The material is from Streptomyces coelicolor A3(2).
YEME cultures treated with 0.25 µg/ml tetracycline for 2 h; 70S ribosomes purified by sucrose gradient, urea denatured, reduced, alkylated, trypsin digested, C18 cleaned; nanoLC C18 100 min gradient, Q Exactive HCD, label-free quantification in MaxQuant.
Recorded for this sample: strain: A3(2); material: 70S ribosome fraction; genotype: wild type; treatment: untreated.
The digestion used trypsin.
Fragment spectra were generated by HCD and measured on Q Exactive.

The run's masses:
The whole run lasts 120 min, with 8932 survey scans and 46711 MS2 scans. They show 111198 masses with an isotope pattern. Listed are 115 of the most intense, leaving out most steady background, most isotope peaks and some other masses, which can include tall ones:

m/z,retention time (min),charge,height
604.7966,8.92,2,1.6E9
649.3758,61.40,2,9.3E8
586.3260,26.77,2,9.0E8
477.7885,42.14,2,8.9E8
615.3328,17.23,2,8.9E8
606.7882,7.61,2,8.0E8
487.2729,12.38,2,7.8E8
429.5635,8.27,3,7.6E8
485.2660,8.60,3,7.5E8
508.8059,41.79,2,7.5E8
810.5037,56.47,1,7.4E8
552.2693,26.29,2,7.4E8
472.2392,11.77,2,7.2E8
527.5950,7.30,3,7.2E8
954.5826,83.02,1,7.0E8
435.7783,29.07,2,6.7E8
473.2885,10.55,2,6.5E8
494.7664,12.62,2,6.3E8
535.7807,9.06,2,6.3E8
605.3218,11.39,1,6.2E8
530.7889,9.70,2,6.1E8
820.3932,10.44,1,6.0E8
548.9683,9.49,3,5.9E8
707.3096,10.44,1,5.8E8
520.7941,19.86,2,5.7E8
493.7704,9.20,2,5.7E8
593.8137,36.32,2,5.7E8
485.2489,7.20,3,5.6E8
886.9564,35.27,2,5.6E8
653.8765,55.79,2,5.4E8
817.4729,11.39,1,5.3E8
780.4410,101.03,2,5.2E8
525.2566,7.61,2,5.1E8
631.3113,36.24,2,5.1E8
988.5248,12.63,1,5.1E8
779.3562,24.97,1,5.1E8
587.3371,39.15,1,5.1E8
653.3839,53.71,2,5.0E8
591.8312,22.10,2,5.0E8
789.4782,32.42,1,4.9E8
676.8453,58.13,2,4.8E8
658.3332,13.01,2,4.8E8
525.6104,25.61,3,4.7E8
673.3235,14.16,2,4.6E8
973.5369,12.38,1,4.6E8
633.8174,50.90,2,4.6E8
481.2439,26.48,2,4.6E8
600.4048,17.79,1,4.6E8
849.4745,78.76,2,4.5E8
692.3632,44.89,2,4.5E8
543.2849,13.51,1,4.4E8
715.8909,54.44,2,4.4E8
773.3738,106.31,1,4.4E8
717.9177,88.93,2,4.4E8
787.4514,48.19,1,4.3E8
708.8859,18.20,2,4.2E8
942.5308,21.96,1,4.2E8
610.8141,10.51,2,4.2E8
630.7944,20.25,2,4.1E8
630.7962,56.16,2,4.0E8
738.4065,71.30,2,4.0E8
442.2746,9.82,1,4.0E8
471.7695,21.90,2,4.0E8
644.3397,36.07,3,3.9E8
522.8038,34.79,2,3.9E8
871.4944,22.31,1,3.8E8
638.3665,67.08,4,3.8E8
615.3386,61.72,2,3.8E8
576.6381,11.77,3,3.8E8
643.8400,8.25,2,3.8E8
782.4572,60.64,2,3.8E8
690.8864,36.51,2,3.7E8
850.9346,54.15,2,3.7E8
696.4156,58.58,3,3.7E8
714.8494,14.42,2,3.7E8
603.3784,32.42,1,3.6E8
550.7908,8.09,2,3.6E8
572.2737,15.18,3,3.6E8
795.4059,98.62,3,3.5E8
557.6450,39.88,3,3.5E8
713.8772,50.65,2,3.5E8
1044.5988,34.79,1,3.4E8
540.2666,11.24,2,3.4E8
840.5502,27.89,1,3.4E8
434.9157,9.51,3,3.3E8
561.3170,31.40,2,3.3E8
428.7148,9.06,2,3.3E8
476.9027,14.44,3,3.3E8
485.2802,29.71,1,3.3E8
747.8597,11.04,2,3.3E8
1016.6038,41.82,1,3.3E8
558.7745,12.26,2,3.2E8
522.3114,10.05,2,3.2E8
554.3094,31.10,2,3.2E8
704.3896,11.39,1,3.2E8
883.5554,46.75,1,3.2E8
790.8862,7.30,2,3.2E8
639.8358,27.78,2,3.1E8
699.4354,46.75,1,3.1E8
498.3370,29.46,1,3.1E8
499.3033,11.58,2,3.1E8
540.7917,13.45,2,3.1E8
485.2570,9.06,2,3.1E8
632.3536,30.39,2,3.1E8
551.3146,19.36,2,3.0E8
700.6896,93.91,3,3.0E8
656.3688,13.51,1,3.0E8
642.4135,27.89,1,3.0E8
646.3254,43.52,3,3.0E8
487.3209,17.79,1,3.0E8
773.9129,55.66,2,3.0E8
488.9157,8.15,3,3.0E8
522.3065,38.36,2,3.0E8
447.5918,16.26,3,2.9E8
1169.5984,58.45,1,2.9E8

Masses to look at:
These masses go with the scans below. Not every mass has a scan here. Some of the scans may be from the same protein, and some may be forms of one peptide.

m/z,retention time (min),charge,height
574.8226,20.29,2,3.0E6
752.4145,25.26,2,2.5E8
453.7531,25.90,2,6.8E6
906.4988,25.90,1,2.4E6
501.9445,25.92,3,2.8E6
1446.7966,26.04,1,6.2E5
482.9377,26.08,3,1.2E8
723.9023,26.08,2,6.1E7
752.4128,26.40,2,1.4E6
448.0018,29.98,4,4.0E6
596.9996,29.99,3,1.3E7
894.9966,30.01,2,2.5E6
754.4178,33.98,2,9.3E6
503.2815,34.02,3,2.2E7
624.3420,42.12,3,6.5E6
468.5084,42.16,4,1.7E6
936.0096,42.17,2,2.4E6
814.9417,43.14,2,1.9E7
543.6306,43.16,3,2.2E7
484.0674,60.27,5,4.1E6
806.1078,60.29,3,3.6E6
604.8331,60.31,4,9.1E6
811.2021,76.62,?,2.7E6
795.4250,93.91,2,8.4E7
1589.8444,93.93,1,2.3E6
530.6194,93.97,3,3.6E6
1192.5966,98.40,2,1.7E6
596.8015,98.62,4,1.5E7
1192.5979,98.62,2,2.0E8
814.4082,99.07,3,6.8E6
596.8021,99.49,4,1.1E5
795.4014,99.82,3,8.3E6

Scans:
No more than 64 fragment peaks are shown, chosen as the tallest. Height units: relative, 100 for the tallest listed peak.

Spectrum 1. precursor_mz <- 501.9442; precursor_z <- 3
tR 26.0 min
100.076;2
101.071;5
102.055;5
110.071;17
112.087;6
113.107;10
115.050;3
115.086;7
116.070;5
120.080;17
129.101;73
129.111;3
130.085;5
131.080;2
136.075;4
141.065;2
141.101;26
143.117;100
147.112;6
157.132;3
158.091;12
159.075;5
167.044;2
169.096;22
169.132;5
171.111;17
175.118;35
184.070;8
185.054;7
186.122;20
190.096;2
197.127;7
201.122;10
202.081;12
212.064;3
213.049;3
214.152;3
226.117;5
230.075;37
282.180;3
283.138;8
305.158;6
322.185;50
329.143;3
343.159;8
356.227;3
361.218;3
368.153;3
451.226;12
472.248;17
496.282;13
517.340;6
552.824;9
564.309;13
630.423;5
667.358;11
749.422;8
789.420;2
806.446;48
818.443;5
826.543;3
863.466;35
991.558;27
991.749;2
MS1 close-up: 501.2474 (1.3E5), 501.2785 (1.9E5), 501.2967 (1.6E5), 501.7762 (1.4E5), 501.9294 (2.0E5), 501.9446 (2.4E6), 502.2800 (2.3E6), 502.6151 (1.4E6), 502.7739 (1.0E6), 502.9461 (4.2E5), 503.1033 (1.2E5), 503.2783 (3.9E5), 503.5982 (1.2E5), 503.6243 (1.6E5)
Interpretation: AVNDIK(cam)GGKIEFR
Confidence in the match: possible
Lower-ranked matches: AVNDIKGGK(cam)IEFR [unlikely]
Positional isomers that this scan does not fully resolve.
Protein: Large ribosomal subunit protein uL1 (rplA, P48950)
Fragment matches for the leading candidate:
a2 143.117
y2 322.185
y7 806.446
int. ND 230.075
y1 175.118
y8 991.558
int. GK 186.122
b2 171.111
immonium F 120.080
y4 564.309
y8^2 496.282
y1-NH3 158.091
y3 451.226
int. ND-CO 202.081
y11^2 667.358
y9^2 552.824
y6 749.422
int. NDI 343.159
immonium R-NH3 112.087
y2-NH3 305.158
immonium E 102.055
y3^2 226.117
int. IK(cam)G 356.227
int. VND 329.143
immonium R 129.111
int. GG 115.050
y7-NH3 789.420

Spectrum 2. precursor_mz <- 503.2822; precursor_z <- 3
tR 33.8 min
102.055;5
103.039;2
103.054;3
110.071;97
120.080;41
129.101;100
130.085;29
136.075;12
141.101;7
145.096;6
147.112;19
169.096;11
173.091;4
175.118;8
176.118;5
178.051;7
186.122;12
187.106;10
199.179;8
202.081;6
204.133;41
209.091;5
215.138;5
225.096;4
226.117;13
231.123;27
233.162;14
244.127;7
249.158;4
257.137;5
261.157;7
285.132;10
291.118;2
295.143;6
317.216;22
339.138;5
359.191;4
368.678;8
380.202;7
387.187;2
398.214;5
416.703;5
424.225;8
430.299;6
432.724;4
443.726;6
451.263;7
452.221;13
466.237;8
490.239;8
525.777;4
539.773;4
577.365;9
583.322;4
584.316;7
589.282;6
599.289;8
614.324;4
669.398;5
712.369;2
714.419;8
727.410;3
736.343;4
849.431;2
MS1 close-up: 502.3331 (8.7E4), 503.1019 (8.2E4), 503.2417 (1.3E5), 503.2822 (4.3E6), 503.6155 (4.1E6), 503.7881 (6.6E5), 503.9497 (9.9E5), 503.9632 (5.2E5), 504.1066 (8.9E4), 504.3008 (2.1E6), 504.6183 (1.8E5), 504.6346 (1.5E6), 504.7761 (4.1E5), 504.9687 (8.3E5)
Interpretation: VDKHSNLHFIIGK
Confidence in the match: confident
Protein: Large ribosomal subunit protein uL1 (rplA, P48950)
Fragment matches:
y1-H2O 129.101
immonium H 110.071
y2 204.133
immonium F 120.080
y1-NH3 130.085
y3 317.216
y1 147.112
int. FI-CO 233.162
int. HSNL 452.221
y2-H2O 186.122
int. HF 285.132
a2 187.106
y5 577.365
b8^2 466.237
y6 714.419
int. FI 261.157
int. DK 244.127
int. SN 202.081
y4 430.299
int. HF-CO 257.137
int. HSN 339.138
int. LHF 398.214
b9^2 539.773
int. HS 225.096
y10^2 583.322

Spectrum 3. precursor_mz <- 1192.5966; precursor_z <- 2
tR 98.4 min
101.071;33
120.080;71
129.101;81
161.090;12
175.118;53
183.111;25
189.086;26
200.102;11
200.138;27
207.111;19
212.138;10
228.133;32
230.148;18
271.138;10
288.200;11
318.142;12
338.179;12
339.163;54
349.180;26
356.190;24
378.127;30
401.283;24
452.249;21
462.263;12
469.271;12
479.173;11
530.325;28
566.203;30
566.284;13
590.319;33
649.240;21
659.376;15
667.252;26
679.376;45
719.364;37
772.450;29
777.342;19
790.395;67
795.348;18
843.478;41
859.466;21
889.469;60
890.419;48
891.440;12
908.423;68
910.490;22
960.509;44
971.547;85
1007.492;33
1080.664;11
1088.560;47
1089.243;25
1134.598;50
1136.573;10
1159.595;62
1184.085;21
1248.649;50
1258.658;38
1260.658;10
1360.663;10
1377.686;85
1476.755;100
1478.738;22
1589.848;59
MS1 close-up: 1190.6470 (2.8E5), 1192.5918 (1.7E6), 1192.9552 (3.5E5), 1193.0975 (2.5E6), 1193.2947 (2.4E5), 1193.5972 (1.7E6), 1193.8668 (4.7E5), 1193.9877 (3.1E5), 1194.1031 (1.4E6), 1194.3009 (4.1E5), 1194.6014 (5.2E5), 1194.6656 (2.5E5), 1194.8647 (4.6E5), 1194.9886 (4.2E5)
Interpretation: TSFDDTKLVENYGAALEEILR
Confidence in the match: confident
Protein: Large ribosomal subunit protein uL1 (rplA, P48950)
Fragment matches:
y13 1476.755
y12 1377.686
y9 971.547
immonium F 120.080
b8 908.423
y14 1589.848
y1 175.118
y11 1248.649
y10 1134.598
b8-H2O 890.419
y7 843.478
b9 1007.492
int. FDD 378.127
b5 566.203
y6 772.450
y4 530.325
b2 189.086
b6 667.252
y3 401.283
b6-H2O 649.240
precursor-NH3^2 1184.085
y15^2 859.466
b7-H2O 777.342
b7 795.348
int. TK 230.148
y5 659.376
a2 161.090
b3-H2O 318.142
y2 288.200
int. GAA 200.102
int. FDDT 479.173
y12-NH3 1360.663
int. TK-H2O 212.138

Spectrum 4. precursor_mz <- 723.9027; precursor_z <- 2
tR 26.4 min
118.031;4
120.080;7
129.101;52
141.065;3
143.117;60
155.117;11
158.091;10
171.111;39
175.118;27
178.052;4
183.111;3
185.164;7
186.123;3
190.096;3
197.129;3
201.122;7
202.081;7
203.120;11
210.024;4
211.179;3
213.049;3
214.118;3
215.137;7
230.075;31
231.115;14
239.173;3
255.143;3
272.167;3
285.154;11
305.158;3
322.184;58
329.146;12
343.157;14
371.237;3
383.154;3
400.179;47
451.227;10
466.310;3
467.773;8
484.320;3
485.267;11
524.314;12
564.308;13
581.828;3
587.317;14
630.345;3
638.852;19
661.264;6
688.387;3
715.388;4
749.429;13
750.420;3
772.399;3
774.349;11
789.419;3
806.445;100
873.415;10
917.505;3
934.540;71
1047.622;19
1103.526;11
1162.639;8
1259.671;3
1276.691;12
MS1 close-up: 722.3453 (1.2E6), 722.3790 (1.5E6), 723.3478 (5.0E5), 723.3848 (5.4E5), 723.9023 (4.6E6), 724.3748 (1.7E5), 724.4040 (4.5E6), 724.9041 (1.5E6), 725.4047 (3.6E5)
Interpretation: AVNDIKGGKIEFR
Confidence in the match: confident
Protein: Large ribosomal subunit protein uL1 (rplA, P48950)
Fragment matches:
y7 806.445
y8 934.540
a2 143.117
y2 322.184
b4 400.179
b2 171.111
int. ND 230.075
y1 175.118
y9 1047.622
y11^2 638.852
int. NDI 343.157
y4 564.308
y6 749.429
y9^2 524.314
y11 1276.691
b3 285.154
y1-NH3 158.091
y3 451.227
y8^2 467.773
y10 1162.639
int. ND-CO 202.081
immonium F 120.080
precursor-NH3^2 715.388
y8-NH3 917.505
b4-NH3 383.154
y10^2 581.828
int. KGGK 371.237
int. VN 214.118
y7-NH3 789.419
y12^2 688.387
y11-NH3 1259.671
int. KG 186.123
y2-NH3 305.158

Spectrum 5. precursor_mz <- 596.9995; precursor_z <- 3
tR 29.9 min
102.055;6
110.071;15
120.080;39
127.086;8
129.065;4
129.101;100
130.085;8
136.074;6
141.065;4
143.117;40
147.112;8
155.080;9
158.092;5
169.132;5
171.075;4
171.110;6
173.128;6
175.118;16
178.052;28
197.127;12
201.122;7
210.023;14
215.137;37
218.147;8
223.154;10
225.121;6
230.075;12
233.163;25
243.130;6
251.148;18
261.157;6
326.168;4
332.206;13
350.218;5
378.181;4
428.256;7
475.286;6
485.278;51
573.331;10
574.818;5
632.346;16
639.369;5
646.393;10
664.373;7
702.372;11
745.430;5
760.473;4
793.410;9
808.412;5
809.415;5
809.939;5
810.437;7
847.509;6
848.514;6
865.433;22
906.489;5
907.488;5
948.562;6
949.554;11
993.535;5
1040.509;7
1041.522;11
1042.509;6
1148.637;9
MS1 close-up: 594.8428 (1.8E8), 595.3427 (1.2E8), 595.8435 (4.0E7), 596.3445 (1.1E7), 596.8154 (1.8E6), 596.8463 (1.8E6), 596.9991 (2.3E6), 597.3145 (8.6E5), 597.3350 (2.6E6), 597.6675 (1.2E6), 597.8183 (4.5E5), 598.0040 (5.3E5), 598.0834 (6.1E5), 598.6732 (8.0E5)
Against scan 4, the neutral mass is about 342.19 Da heavier. Recurring here: scan 4's b2. Shifted by that mass, divided by the ion's charge: scan 4's y2 to 664.373 (y5 here), y3 to 793.410 (y6 here), y4 to 906.489 (y7 here), y7 to 1148.637 (y10 here), y11^2 to 809.939 (y14^2 here).
Interpretation: AVNDIKGGKIEFRVDK
Confidence in the match: probable
Protein: Large ribosomal subunit protein uL1 (rplA, P48950)
Fragment matches:
y1-H2O 129.101
a2 143.117
immonium F 120.080
y6 793.410
y10 1148.637
y1-NH3 130.085
y1 147.112
y14^2+i 810.437
y5 664.373
immonium E 102.055
b2 171.110
y14^2 809.939
y7+i 907.488
y10^2 574.818
y7 906.489

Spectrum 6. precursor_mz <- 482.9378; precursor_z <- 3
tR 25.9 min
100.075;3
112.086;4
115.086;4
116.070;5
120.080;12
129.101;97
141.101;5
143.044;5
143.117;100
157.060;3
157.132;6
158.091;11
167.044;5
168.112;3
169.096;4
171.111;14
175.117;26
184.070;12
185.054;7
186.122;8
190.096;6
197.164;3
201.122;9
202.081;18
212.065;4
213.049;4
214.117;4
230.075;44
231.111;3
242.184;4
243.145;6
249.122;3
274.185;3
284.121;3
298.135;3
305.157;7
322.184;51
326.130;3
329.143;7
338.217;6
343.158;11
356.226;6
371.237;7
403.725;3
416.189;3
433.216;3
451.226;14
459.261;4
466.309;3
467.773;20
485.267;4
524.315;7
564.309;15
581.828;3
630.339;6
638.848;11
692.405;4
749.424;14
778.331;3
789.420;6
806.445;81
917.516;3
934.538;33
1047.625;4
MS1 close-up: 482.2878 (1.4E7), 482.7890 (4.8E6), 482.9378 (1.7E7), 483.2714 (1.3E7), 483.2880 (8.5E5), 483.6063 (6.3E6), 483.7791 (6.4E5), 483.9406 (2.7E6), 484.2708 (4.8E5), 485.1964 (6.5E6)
The same neutral mass as scan 4, in a different charge state and at about the same time. The peaks in common include scan 4's y6, y7, y8, y8^2, y9, y9^2, y10^2 and y11^2.
Interpretation: AVNDIKGGKIEFR
Confidence in the match: confident
Protein: Large ribosomal subunit protein uL1 (rplA, P48950)
Fragment matches:
a2 143.117
y7 806.445
y2 322.184
int. ND 230.075
y8 934.538
y1 175.117
y8^2 467.773
int. ND-CO 202.081
y4 564.309
y6 749.424
y3 451.226
b2 171.111
immonium F 120.080
y1-NH3 158.091
int. NDI 343.158
y11^2 638.848
int. KG 186.122
y2-NH3 305.157
int. KGGK 371.237
y9^2 524.315
int. VND 329.143
int. IKGG 356.226
y7-NH3 789.420
int. KGG 243.145
y11-NH3^2 630.339
int. IK 242.184
int. VN 214.117
y5 692.405
immonium R-NH3 112.086
y8-NH3^2 459.261
y9 1047.625
y10^2 581.828
y8-NH3 917.516
y3-H2O 433.216
y7^2 403.725

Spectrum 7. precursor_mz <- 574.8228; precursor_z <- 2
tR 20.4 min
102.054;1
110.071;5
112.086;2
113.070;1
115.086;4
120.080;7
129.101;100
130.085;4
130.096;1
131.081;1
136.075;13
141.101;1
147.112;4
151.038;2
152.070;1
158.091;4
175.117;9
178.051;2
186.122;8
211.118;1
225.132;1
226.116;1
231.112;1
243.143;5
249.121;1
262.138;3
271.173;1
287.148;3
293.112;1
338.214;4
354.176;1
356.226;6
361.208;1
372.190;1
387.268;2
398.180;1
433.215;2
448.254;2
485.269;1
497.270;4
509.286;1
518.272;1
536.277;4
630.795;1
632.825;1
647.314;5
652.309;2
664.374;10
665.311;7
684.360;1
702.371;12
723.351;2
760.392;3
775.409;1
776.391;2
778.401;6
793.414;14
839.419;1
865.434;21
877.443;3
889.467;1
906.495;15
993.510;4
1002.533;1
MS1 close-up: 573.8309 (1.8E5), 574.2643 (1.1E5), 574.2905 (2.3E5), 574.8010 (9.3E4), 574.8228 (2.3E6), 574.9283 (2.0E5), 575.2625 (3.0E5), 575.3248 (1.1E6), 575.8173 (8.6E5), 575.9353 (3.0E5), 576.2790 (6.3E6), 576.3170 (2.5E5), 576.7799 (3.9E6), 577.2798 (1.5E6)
Against scan 5, this peptide measures about 640.35 Da lighter. Shared peaks include that scan's y1, y5, y6 and y7.
Interpretation: GGKIEFRVDK
Confidence in the match: confident
Protein: Large ribosomal subunit protein uL1 (rplA, P48950)
Fragment matches:
y1-H2O 129.101
y7 906.495
y6 793.414
y5 664.374
immonium F 120.080
b4 356.226
b3 243.143
b4-H2O 338.214
y1-NH3 130.085
y1 147.112
y2 262.138
immonium R-NH3 112.086
y6-NH3 776.391
int. EFR 433.215
y8-NH3^2 509.286
y3 361.208
int. FRVD 518.272
y7-NH3 889.467
b3-NH3 226.116
b3-H2O 225.132
b9 1002.533
y6-H2O 775.409
immonium E 102.054
b5 485.269
Likely also present: GVKYEGEVIR (2+, m/z 575.31): y1 175.117, y3 387.268, b4 448.254, y6 702.371, y7 865.434

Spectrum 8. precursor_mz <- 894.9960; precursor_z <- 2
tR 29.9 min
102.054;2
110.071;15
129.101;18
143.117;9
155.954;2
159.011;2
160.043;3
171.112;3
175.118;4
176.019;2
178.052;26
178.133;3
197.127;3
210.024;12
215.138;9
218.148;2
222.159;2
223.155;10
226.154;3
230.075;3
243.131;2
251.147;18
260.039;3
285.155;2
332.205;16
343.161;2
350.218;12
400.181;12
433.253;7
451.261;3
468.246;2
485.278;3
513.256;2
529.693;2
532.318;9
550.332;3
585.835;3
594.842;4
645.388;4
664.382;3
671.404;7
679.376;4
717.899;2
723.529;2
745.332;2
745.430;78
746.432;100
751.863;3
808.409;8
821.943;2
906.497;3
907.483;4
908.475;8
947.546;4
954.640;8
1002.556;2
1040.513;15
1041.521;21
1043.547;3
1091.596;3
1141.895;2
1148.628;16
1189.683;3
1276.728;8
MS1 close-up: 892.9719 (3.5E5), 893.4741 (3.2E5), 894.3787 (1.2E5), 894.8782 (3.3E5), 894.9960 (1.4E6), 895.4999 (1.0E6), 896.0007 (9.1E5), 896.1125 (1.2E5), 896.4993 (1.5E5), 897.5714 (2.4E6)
Same neutral mass as scan 5, in a different charge state and at about the same time. Recurring here: scan 5's b2, y7 and y10.
Interpretation: AVNDIKGGKIEFRVDK
Confidence in the match: probable
Protein: Large ribosomal subunit protein uL1 (rplA, P48950)
Fragment matches:
y1-H2O 129.101
y10 1148.628
b4 400.181
a2 143.117
y11 1276.728
b2 171.112
y7 906.497
b15^2 821.943
immonium E 102.054
b3 285.155

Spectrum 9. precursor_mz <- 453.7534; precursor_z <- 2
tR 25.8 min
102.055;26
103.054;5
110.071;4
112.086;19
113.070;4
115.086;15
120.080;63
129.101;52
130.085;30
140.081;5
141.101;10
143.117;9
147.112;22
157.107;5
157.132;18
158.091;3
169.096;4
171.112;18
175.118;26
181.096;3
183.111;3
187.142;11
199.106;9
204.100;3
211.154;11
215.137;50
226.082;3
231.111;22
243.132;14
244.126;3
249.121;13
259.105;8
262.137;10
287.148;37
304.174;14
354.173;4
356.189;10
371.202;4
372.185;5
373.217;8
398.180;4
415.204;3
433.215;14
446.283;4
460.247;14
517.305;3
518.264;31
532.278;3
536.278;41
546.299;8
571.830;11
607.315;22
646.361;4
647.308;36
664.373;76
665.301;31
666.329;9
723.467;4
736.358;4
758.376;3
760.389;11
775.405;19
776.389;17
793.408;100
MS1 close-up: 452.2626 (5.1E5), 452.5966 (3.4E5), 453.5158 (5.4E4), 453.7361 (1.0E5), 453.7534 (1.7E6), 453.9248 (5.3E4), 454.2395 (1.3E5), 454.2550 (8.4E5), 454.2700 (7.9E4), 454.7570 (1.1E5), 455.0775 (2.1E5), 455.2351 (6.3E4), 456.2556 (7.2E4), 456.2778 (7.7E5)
Compared with scan 7, this peptide measures about 242.14 Da lighter. Recurring here: scan 7's y1, y2, y5 and y6. Shifted by that mass: that scan's b5 to 243.132 (b2 here), b9 to 760.389 (b6 here).
Interpretation: IEFRVDK
Confidence in the match: confident
Protein: Large ribosomal subunit protein uL1 (rplA, P48950)
Fragment matches:
y6 793.408
y5 664.373
immonium F 120.080
y1-H2O 129.101
a2 215.137
int. FRVD 518.264
y1-NH3 130.085
immonium E 102.055
y1 147.112
immonium R-NH3 112.086
y6-H2O 775.405
y6-NH3 776.389
b2 243.132
int. EFR 433.215
int. FR 304.174
b6 760.389
y2 262.137
b4 546.299
b3-H2O 372.185
int. RVD 371.202
y5-H2O 646.361
y2-H2O 244.126
y4 517.305
int. EFR-H2O 415.204

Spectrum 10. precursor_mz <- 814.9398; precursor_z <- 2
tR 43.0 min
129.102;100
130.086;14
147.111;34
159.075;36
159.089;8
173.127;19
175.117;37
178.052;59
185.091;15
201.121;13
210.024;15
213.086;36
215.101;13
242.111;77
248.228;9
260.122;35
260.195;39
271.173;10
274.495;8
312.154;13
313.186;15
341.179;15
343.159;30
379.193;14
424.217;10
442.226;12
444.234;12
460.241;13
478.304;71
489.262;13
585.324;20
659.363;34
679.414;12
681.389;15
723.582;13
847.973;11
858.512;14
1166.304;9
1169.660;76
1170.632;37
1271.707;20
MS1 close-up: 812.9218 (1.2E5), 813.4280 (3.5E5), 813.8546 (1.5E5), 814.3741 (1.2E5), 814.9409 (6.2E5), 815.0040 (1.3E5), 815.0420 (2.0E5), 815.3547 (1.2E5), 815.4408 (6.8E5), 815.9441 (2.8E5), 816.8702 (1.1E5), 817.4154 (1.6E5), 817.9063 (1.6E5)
Interpretation: TGTVTPDVAKAVNDIK
Confidence in the match: confident
Protein: Large ribosomal subunit protein uL1 (rplA, P48950)
Fragment matches:
y1-H2O 129.102
b3-H2O 242.111
y11 1169.660
y2 260.195
b2 159.075
int. PD 213.086
b3 260.122
y1 147.111
y6 659.363
int. NDI 343.159
y11^2 585.324
int. TV-CO 173.127
b4-H2O 341.179
int. PD-CO 185.091
y1-NH3 130.086
int. TV 201.121
int. DV 215.101
b5 460.241
int. PDV 312.154
y4 489.262
b5-H2O 442.226
int. AKA 271.173

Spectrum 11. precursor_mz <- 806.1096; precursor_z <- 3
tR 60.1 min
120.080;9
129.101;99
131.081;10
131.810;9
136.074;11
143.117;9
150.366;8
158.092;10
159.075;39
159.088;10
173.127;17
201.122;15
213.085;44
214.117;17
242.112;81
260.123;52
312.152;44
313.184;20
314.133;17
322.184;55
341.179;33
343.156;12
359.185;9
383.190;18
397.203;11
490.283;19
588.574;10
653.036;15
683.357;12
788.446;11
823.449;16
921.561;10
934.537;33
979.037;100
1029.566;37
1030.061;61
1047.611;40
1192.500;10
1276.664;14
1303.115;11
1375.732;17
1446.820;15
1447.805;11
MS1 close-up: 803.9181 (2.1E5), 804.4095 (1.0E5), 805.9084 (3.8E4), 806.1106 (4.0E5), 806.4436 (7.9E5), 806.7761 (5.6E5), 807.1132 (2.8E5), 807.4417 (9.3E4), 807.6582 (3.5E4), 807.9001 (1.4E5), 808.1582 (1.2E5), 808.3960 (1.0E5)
Against scan 10, this peptide measures about 787.44 Da heavier. Recurring here: that scan's b2 and b3. Shifted by that mass, divided by the ion's charge: scan 10's y1 to 934.537 (y8 here), y6 to 1446.820 (y13 here), y11^2 to 979.037 (y18^2 here).
Interpretation: TGTVTPDVAKAVNDIKGGKIEFR
Confidence in the match: probable
Protein: Large ribosomal subunit protein uL1 (rplA, P48950)
Fragment matches:
y18^2 979.037
b3-H2O 242.112
y19^2+i 1030.061
y2 322.184
b3 260.123
int. PD 213.085
int. PDV 312.152
y9 1047.611
b2 159.075
y19^2 1029.566
b4-H2O 341.179
y8 934.537
int. PDVA 383.190
int. TV-CO 173.127
int. TPD 314.133
y12 1375.732
int. VN 214.117
y15^2 823.449
y13 1446.820
int. TV 201.122
y11 1276.664
int. NDI 343.156
y7-H2O 788.446
y1-NH3 158.092
a2 131.081
immonium F 120.080
b4 359.185

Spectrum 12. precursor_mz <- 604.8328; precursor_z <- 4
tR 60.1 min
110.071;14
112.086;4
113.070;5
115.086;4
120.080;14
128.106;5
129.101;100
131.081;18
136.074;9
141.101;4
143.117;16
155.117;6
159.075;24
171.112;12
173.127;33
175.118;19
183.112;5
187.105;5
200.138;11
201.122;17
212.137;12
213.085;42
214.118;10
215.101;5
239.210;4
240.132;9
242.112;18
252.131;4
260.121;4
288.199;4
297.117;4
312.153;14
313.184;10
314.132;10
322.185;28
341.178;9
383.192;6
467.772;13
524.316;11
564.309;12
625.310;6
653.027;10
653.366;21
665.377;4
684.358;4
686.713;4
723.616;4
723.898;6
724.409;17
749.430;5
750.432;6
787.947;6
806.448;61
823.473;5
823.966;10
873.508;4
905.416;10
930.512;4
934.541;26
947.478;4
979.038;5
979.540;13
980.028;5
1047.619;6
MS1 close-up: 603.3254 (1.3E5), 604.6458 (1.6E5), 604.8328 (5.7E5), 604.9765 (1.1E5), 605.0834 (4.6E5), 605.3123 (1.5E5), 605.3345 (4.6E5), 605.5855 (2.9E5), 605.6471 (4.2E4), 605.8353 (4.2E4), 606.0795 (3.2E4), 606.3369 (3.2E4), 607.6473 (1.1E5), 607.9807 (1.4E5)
The same neutral mass as scan 11, in a different charge state and at about the same time. The peaks in common include that scan's b2, b3, y2, y8, y9 and y18^2.
Interpretation: TGTVTPDVAKAVNDIKGGKIEFR
Confidence in the match: confident
Protein: Large ribosomal subunit protein uL1 (rplA, P48950)
Fragment matches:
y7 806.448
y2 322.185
y8 934.541
b2 159.075
y18^3+i 653.366
y1 175.118
a2 131.081
b3-H2O 242.112
int. PDV 312.153
immonium F 120.080
y8^2 467.772
y4 564.309
y9^2 524.316
y18^3 653.027
int. TPD 314.132
b4-H2O 341.178
int. PDVA 383.192
y14^2 787.947
y9 1047.619
y13^2 723.898
y6 749.430
y15^2 823.473
y18^2 979.038
immonium R-NH3 112.086
b3 260.121
y19^3 686.713
y17^2 930.512

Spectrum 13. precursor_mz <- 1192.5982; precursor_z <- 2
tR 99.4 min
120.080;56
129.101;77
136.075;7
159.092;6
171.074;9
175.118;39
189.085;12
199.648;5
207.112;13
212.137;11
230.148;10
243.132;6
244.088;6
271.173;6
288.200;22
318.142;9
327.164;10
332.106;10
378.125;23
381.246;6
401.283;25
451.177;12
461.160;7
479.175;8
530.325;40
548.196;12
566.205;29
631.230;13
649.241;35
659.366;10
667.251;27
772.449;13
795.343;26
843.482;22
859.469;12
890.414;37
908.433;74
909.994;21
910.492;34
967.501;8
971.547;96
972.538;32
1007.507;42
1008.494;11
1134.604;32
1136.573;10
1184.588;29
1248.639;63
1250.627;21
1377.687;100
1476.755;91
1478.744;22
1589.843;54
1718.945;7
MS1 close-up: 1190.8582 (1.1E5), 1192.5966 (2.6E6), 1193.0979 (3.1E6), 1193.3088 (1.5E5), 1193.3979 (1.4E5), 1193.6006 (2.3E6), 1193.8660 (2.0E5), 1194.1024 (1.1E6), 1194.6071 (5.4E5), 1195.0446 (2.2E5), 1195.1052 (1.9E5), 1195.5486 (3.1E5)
Same precursor as scan 3. Shared peaks include that scan's y7, y9, y10, y11, y12, y13, y14 and y15^2.
Interpretation: TSFDDTKLVENYGAALEEILR
Confidence in the match: confident
Protein: Large ribosomal subunit protein uL1 (rplA, P48950)
Fragment matches:
y12 1377.687
y9 971.547
y13 1476.755
b8 908.433
y11 1248.639
immonium F 120.080
y14 1589.843
y4 530.325
y1 175.118
b8-H2O 890.414
b6-H2O 649.241
y16^2+i 910.492
y10 1134.604
b5 566.205
b6 667.251
b7 795.343
y3 401.283
int. FDD 378.125
y2 288.200
y7 843.482
y16^2 909.994
y6 772.449
b4 451.177
b2 189.085
y15^2 859.469
b5-H2O 548.196
int. TK-H2O 212.137
y5 659.366
int. DDT 332.106
int. TK 230.148
b3-H2O 318.142
b2-H2O 171.074
y17^2 967.501
int. FDDT 479.175
immonium Y 136.075
int. LE 243.132
int. EN 244.088
y2-NH3 271.173

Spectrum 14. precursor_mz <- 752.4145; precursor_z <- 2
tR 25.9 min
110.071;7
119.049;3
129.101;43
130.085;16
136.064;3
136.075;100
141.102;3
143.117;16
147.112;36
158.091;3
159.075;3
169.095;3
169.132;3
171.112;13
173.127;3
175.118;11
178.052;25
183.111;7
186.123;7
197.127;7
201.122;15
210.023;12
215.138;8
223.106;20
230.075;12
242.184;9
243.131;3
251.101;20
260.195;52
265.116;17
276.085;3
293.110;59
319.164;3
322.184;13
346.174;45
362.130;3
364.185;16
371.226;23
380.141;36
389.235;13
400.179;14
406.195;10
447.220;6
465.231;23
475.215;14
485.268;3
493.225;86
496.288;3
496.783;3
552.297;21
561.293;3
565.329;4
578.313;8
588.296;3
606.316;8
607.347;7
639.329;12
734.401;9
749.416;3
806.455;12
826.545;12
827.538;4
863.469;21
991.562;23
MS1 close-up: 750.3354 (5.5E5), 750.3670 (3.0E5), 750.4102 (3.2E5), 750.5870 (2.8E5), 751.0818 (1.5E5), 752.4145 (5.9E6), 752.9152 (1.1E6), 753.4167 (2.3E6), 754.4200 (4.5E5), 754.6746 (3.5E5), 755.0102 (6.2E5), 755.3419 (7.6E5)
Interpretation: AVNDIKGGK(cam)IEFR
Confidence in the match: unlikely
Lower-ranked matches: AVNDIKGGKIE(cam)FR [unlikely]
Positional isomers that this scan does not fully resolve.
Protein: Large ribosomal subunit protein uL1 (rplA, P48950), if the peptide is right
Fragment matches for the leading candidate:
y8 991.562
y7 863.469
a2 143.117
b4 400.179
b2 171.112
y2 322.184
y6 806.455
y1 175.118
y8^2 496.288
y1-NH3 158.091
y5 749.416

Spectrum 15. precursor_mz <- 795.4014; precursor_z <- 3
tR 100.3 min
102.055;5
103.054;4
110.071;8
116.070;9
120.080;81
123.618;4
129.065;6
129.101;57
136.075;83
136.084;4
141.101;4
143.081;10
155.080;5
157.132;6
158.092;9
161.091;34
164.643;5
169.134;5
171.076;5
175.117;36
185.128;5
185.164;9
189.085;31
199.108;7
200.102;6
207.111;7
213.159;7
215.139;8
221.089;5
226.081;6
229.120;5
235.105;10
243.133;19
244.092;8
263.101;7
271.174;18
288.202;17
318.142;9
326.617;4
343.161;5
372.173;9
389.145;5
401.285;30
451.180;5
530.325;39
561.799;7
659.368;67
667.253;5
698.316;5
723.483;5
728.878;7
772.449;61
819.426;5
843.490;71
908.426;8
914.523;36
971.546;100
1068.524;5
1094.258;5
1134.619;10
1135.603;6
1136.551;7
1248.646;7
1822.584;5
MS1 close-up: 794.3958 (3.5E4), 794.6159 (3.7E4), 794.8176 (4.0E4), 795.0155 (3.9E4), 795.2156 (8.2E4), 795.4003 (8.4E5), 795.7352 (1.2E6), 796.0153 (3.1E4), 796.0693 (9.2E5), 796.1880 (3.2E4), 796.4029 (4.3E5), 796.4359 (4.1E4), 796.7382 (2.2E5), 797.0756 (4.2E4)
Same neutral mass as scan 13, at another charge. Recurring here: that scan's y3, y4, y5, y6, y7, y9, y10 and y11.
Interpretation: TSFDDTKLVENYGAALEEILR
Confidence in the match: confident
Protein: Large ribosomal subunit protein uL1 (rplA, P48950)
Fragment matches:
y9 971.546
immonium Y 136.075
immonium F 120.080
y7 843.490
y5 659.368
y6 772.449
y4 530.325
y8 914.523
y1 175.117
a2 161.091
b2 189.085
y3 401.285
int. LE 243.133
y2-NH3 271.174
y2 288.202
int. SF 235.105
int. AA 143.081
y10 1134.619
int. LV-CO 185.164
b3-H2O 318.142
int. LEE 372.173
y1-NH3 158.092
int. LE-CO 215.139
b8 908.426
int. EN 244.092
int. SF-CO 207.111
y11 1248.646
int. LV 213.159
b10 1136.551
int. FD 263.101
int. EN-H2O 226.081
int. GAA 200.102
int. AL-CO 157.132
int. GA 129.065
b12-H2O^2 698.316
int. AL 185.128
b4 451.180
b2-H2O 171.076
int. YG 221.089
b6 667.253
int. VEN 343.161
immonium E 102.055

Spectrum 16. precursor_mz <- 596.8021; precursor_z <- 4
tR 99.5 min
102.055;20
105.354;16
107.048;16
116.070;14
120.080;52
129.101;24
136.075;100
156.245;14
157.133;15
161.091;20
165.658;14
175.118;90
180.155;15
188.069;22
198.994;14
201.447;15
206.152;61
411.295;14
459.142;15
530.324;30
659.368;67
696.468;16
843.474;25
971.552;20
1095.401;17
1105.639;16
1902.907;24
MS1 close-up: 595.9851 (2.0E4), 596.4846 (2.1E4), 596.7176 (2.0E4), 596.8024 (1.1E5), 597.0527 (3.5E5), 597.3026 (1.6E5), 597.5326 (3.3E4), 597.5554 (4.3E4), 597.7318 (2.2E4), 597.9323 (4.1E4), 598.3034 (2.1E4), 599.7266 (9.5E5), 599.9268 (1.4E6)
The same neutral mass as scan 3, at another charge. Recurring here: scan 3's y1, y4, y5 and y9.
Interpretation: TSFDDTKLVENYGAALEEILR
Confidence in the match: possible
Protein: Large ribosomal subunit protein uL1 (rplA, P48950), if the peptide is right
Fragment matches:
immonium Y 136.075
y1 175.118
y5 659.368
immonium F 120.080
y4 530.324
y9 971.552
a2 161.091
immonium E 102.055

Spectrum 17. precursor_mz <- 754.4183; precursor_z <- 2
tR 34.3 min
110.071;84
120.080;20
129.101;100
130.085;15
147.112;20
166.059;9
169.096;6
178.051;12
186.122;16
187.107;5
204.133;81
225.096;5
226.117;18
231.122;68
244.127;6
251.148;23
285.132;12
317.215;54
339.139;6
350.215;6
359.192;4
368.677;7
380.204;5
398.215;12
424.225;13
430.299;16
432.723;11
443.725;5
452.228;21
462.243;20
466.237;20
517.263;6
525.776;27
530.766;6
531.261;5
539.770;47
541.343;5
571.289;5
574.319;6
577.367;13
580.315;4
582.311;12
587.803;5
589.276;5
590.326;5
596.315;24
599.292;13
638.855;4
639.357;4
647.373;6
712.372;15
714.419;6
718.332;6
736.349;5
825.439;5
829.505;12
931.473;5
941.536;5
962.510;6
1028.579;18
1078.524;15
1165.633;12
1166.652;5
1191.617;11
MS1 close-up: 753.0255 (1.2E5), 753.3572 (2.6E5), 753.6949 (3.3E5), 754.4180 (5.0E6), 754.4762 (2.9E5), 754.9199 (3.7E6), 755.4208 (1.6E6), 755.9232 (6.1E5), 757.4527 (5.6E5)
The same neutral mass as scan 2, in a different charge state and at about the same time. Shared peaks include scan 2's b8^2, b9^2, y1, y2, y3, y4, y5 and y6.
Interpretation: VDKHSNLHFIIGK
Confidence in the match: confident
Protein: Large ribosomal subunit protein uL1 (rplA, P48950)
Fragment matches:
y1-H2O 129.101
immonium H 110.071
y2 204.133
y3 317.215
b9^2 539.770
b10^2 596.315
int. LH 251.148
y1 147.112
immonium F 120.080
b4-H2O 462.243
b8^2 466.237
y9 1028.579
y2-H2O 186.122
y4 430.299
y1-NH3 130.085
b9 1078.524
y5 577.367
y10 1165.633
int. HF 285.132
int. LHF 398.215
b10 1191.617
y11^2 647.373
int. DK 244.127
b9-H2O^2 530.766
y10-H2O^2 574.319
y6 714.419
int. HSN 339.139
a2 187.107
b9-NH3^2 531.261
int. HS 225.096
b8 931.473
b10-NH3^2 587.803
y11-NH3^2+i 639.357
y11-NH3^2 638.855

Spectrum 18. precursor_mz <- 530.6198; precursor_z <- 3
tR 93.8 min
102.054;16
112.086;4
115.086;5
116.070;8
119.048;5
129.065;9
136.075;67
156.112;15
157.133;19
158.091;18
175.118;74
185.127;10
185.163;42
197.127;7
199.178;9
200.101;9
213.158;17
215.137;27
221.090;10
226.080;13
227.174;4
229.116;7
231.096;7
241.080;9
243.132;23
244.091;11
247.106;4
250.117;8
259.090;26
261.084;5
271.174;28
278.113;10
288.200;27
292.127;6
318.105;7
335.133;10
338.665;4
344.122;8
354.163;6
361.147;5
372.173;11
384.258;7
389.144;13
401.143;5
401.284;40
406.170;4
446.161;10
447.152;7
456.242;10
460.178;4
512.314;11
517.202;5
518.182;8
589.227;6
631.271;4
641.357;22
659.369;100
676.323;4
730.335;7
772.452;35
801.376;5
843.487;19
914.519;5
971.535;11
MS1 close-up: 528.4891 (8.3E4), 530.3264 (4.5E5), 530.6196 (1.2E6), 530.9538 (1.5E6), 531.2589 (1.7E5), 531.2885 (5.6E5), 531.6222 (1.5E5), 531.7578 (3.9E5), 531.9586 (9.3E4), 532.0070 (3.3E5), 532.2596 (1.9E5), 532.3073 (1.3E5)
Against scan 3, the neutral mass is about 794.34 Da lighter. Recurring here: scan 3's y1, y2, y3, y5, y6, y7 and y9. Shifted by that mass: that scan's b9 to 213.158 (b2 here).
Interpretation: LVENYGAALEEILR
Confidence in the match: confident
Protein: Large ribosomal subunit protein uL1 (rplA, P48950)
Fragment matches:
y5 659.369
y1 175.118
immonium Y 136.075
a2 185.163
y3 401.284
y6 772.452
y2-NH3 271.174
y2 288.200
int. LE-CO 215.137
int. EE 259.090
int. LE 243.132
y5-H2O 641.357
int. AL-CO 157.133
y7 843.487
y1-NH3 158.091
b2 213.158
immonium E 102.054
int. EN-H2O 226.080
int. LEE 372.173
int. EN 244.091
y4-H2O 512.314
y9 971.535
int. AL 185.127
int. NY 278.113
int. YG 221.090
b4 456.242
int. NYG 335.133
int. EE-H2O 241.080
int. GA 129.065
int. IL-CO 199.178
int. GAA 200.101
int. NY-CO 250.117
b7-NH3 730.335
y3-NH3 384.258
int. EE-CO 231.096
int. VE 229.116
int. YGA 292.127
int. LEE-H2O 354.163
b8-NH3 801.376
y8 914.519
immonium R-NH3 112.086
b6 676.323
int. NYGA 406.170
int. IL 227.174

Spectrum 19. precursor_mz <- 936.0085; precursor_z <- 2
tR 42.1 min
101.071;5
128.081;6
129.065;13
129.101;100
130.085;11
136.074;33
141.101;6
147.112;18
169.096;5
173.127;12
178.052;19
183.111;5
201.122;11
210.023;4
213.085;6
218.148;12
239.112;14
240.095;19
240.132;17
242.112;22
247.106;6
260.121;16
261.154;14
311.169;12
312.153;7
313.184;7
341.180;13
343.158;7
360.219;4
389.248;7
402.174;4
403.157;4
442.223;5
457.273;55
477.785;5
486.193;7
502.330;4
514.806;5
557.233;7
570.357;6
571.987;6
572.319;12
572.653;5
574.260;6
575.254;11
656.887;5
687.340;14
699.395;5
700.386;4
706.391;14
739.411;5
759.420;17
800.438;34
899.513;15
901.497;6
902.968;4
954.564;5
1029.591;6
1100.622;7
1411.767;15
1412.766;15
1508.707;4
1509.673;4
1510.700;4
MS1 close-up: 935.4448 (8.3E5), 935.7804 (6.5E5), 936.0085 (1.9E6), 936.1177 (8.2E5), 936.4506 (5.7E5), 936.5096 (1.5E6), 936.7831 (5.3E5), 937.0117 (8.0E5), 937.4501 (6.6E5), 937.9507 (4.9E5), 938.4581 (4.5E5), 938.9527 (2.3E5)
Relative to scan 10, the neutral mass is about 242.14 Da heavier. Recurring here: scan 10's b3 and y1. Shifted by that mass, divided by the ion's charge: that scan's y2 to 502.330 (y5 here), y6 to 901.497 (y9 here), y11 to 1411.767 (y14 here), y11^2 to 706.391 (y14^2 here).
Interpretation: TGTVTPDVAKAVNDIKGGK
Confidence in the match: confident
Protein: Large ribosomal subunit protein uL1 (rplA, P48950)
Fragment matches:
y1-H2O 129.101
b3-H2O 242.112
y1 147.112
b3 260.121
y14+i 1412.766
y14 1411.767
y14^2 706.391
y3 261.154
b4-H2O 341.180
y1-NH3 130.085
int. PDV 312.153
y4 389.248
int. NDI 343.158
y11 1100.622
y9 901.497
y10 1029.591
b5-H2O 442.223
y5 502.330

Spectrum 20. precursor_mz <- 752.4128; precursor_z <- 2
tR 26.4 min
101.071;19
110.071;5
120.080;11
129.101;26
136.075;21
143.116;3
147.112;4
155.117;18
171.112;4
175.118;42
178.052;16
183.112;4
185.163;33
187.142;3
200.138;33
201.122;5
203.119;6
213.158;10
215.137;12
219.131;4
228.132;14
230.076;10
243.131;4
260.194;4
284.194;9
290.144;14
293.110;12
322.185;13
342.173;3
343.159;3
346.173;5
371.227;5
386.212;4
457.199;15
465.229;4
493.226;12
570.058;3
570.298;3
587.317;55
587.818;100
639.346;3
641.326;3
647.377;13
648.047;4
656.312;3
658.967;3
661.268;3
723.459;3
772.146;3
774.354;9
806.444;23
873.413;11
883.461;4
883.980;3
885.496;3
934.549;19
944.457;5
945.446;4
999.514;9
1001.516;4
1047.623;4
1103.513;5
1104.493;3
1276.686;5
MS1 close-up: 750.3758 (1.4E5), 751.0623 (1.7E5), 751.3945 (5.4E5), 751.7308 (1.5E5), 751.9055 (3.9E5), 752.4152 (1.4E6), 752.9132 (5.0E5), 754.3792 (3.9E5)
Compared with scan 6, this peptide measures about 57.02 Da heavier. The peaks in common include scan 6's y1, y2, y7, y8 and y9. Moved by the same mass: that scan's b2 to 228.132.
Interpretation: (cam)-AVNDIKGGKIEFR
Confidence in the match: likely
Protein: Large ribosomal subunit protein uL1 (rplA, P48950), if the peptide is right
Fragment matches:
y1 175.118
a2 200.138
y7 806.444
y8 934.549
a1 101.071
b4 457.199
b2 228.132
y2 322.185
immonium F 120.080
y11 1276.686
int. KIE 371.227
y9 1047.623
b3 342.173
int. NDI 343.159

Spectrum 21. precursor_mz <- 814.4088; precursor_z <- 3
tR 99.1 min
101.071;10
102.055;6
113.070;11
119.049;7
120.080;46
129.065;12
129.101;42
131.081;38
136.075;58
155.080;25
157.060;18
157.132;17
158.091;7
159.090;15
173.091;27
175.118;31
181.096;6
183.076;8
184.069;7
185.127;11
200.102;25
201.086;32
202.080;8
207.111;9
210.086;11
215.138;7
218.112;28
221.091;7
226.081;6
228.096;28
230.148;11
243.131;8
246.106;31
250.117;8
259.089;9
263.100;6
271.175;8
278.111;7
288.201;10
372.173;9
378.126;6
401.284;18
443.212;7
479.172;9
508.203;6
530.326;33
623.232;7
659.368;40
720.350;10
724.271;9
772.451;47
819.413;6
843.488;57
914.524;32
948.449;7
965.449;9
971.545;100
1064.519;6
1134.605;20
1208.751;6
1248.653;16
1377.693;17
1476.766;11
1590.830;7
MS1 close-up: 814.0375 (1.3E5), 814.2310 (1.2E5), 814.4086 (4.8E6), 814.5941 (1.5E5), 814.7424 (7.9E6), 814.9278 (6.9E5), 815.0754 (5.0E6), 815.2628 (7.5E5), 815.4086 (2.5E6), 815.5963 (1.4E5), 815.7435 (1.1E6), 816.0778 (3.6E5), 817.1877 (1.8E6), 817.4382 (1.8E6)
Compared with scan 15, this peptide measures about 57.02 Da heavier. Recurring here: that scan's y4, y5, y6, y7, y8, y9, y10 and y11. Shifted by that mass: scan 15's b2 to 246.106, b4 to 508.203, b6 to 724.271, b8 to 965.449.
Interpretation: (cam)-TSFDDTKLVENYGAALEEILR
Confidence in the match: likely
Protein: Large ribosomal subunit protein uL1 (rplA, P48950), if the peptide is right
Fragment matches:
y9 971.545
immonium Y 136.075
y7 843.488
y6 772.451
immonium F 120.080
y5 659.368
a1 131.081
y4 530.326
y8 914.524
b2 246.106
y1 175.118
b2-H2O 228.096
a2 218.112
int. GAA 200.102
y10 1134.605
y3 401.284
int. AL-CO 157.132
y12 1377.693
y11 1248.653
int. GA 129.065
int. AL 185.127
y13 1476.766
int. TK 230.148
int. GA-CO 101.071
y2 288.201
int. LEE 372.173
int. EE 259.089
b6 724.271
int. FDDT 479.172
b8 965.449
y2-NH3 271.175
int. NY-CO 250.117
int. LE 243.131
int. ALEE 443.212
int. LE-CO 215.138
int. YG 221.091
b5 623.232
y1-NH3 158.091
int. NY 278.111
b9 1064.519
int. FDD 378.126
b4 508.203
immonium E 102.055
int. FD 263.100

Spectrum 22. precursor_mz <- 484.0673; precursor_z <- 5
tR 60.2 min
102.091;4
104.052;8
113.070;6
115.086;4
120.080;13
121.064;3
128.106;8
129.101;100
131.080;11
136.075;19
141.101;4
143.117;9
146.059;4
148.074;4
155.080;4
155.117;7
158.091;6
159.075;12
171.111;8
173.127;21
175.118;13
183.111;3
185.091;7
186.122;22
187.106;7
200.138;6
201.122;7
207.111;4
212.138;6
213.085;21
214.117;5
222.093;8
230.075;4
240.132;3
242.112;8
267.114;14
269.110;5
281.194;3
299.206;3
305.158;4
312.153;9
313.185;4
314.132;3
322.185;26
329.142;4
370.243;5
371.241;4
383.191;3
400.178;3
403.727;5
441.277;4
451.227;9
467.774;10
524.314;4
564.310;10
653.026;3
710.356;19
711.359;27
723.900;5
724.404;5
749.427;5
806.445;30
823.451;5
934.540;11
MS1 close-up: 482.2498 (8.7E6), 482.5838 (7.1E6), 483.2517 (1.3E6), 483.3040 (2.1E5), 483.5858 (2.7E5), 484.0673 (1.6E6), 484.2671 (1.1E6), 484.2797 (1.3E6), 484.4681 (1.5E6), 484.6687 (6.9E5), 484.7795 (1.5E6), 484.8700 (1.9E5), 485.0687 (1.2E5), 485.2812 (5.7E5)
Same neutral mass as scan 12, in a different charge state and at about the same time. Recurring here: scan 12's y4, y6, y7, y8, y8^2, y9^2, y13^2 and y18^3.
Interpretation: TGTVTPDVAKAVNDIKGGKIEFR
Confidence in the match: confident
Protein: Large ribosomal subunit protein uL1 (rplA, P48950)
Fragment matches:
y7 806.445
y2 322.185
y1 175.118
immonium F 120.080
b2 159.075
a2 131.080
y8 934.540
y8^2 467.774
y4 564.310
y3 451.227
int. PDV 312.153
b3-H2O 242.112
y1-NH3 158.091
y13^2+i 724.404
y6 749.427
int. VAKA 370.243
y7^2 403.727
y13^2 723.900
y2-NH3 305.158
y9^2 524.314
int. VND 329.142
int. VAK 299.206
int. TPD 314.132
int. PDVA 383.191
y18^3 653.026
int. AVND 400.178

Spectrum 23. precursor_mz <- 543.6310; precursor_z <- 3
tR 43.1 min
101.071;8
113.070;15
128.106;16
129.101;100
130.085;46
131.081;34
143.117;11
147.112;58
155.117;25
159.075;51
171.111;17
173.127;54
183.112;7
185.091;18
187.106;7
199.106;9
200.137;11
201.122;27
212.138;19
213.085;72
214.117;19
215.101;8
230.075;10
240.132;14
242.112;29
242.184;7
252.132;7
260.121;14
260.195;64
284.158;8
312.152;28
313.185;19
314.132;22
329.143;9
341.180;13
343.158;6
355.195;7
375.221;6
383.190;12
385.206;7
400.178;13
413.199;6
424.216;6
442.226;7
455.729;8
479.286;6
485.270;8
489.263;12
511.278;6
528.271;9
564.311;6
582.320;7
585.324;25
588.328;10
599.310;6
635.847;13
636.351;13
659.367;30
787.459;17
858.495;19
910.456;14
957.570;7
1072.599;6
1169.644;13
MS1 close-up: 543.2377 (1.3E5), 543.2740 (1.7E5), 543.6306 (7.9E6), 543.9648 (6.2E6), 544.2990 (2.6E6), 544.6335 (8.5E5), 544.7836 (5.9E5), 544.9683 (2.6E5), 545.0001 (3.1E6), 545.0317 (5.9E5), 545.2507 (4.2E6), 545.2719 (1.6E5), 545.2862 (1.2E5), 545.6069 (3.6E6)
Same neutral mass as scan 10, at another charge and at about the same time. Shared peaks include that scan's b2, b3, y1, y2, y4, y6, y11 and y11^2.
Interpretation: TGTVTPDVAKAVNDIK
Confidence in the match: confident
Protein: Large ribosomal subunit protein uL1 (rplA, P48950)
Fragment matches:
y1-H2O 129.101
int. PD 213.085
y2 260.195
y1 147.112
int. TV-CO 173.127
b2 159.075
y1-NH3 130.085
a2 131.081
y6 659.367
b3-H2O 242.112
int. PDV 312.152
int. TV 201.122
y11^2 585.324
int. TPD 314.132
int. VN 214.117
y8 858.495
int. PD-CO 185.091
y7 787.459
int. VA 171.111
b3 260.121
y12^2+i 636.351
y12^2 635.847
y11 1169.644
b4-H2O 341.180
int. AVND 400.178
int. PDVA 383.190
y4 489.263
int. VA-CO 143.117
int. AK 200.137
int. ND 230.075
y5 588.328
int. TP 199.106
int. VND 329.143
int. DV 215.101
b5-H2O 442.226
int. TV-H2O 183.112
int. PDVAKA 582.320
int. DV-CO 187.106
y2-H2O 242.184
y9 957.570
y3 375.221
int. VTPD 413.199
int. NDI 343.158
y10 1072.599
y9^2 479.286

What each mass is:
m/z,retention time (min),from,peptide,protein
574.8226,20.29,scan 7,GGKIEFRVDK,rplA
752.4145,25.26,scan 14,AVNDIKGGK(cam)IEFR (only a guess),"rplA, if the peptide is right"
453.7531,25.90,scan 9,IEFRVDK,rplA
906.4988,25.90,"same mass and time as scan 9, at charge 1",IEFRVDK,rplA
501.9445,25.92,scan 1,AVNDIK(cam)GGKIEFR (site uncertain),rplA
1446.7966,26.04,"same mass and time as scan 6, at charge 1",AVNDIKGGKIEFR,rplA
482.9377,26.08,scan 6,AVNDIKGGKIEFR,rplA
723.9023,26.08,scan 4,AVNDIKGGKIEFR,rplA
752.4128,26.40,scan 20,(cam)-AVNDIKGGKIEFR (uncertain),"rplA, if the peptide is right"
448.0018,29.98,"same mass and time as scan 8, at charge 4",AVNDIKGGKIEFRVDK,rplA
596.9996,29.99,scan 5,AVNDIKGGKIEFRVDK,rplA
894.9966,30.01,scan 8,AVNDIKGGKIEFRVDK,rplA
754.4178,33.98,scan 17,VDKHSNLHFIIGK,rplA
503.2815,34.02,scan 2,VDKHSNLHFIIGK,rplA
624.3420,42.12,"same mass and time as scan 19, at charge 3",TGTVTPDVAKAVNDIKGGK,rplA
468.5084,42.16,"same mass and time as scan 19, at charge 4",TGTVTPDVAKAVNDIKGGK,rplA
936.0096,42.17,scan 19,TGTVTPDVAKAVNDIKGGK,rplA
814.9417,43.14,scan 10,TGTVTPDVAKAVNDIK,rplA
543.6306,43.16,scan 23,TGTVTPDVAKAVNDIK,rplA
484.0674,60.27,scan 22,TGTVTPDVAKAVNDIKGGKIEFR,rplA
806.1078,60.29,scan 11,TGTVTPDVAKAVNDIKGGKIEFR,rplA
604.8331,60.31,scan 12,TGTVTPDVAKAVNDIKGGKIEFR,rplA
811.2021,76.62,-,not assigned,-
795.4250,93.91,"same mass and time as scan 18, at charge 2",LVENYGAALEEILR,rplA
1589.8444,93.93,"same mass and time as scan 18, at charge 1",LVENYGAALEEILR,rplA
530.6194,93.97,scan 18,LVENYGAALEEILR,rplA
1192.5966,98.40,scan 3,TSFDDTKLVENYGAALEEILR,rplA
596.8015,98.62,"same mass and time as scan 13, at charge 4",TSFDDTKLVENYGAALEEILR,rplA
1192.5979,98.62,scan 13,TSFDDTKLVENYGAALEEILR,rplA
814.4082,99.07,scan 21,(cam)-TSFDDTKLVENYGAALEEILR (uncertain),"rplA, if the peptide is right"
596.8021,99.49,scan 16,TSFDDTKLVENYGAALEEILR (uncertain),"rplA, if the peptide is right"
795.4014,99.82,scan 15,TSFDDTKLVENYGAALEEILR,rplA

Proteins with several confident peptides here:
- Scans 1, 2, 3, 4, 5, 6, 7, 8, 9, 10, 11, 12, 13, 15, 17, 18, 19, 22 and 23: 10 peptides of Large ribosomal subunit protein uL1 (rplA, P48950). These scans cover residues 142-198 of its 241 residues. Scans 14, 16, 20 and 21 may belong here too.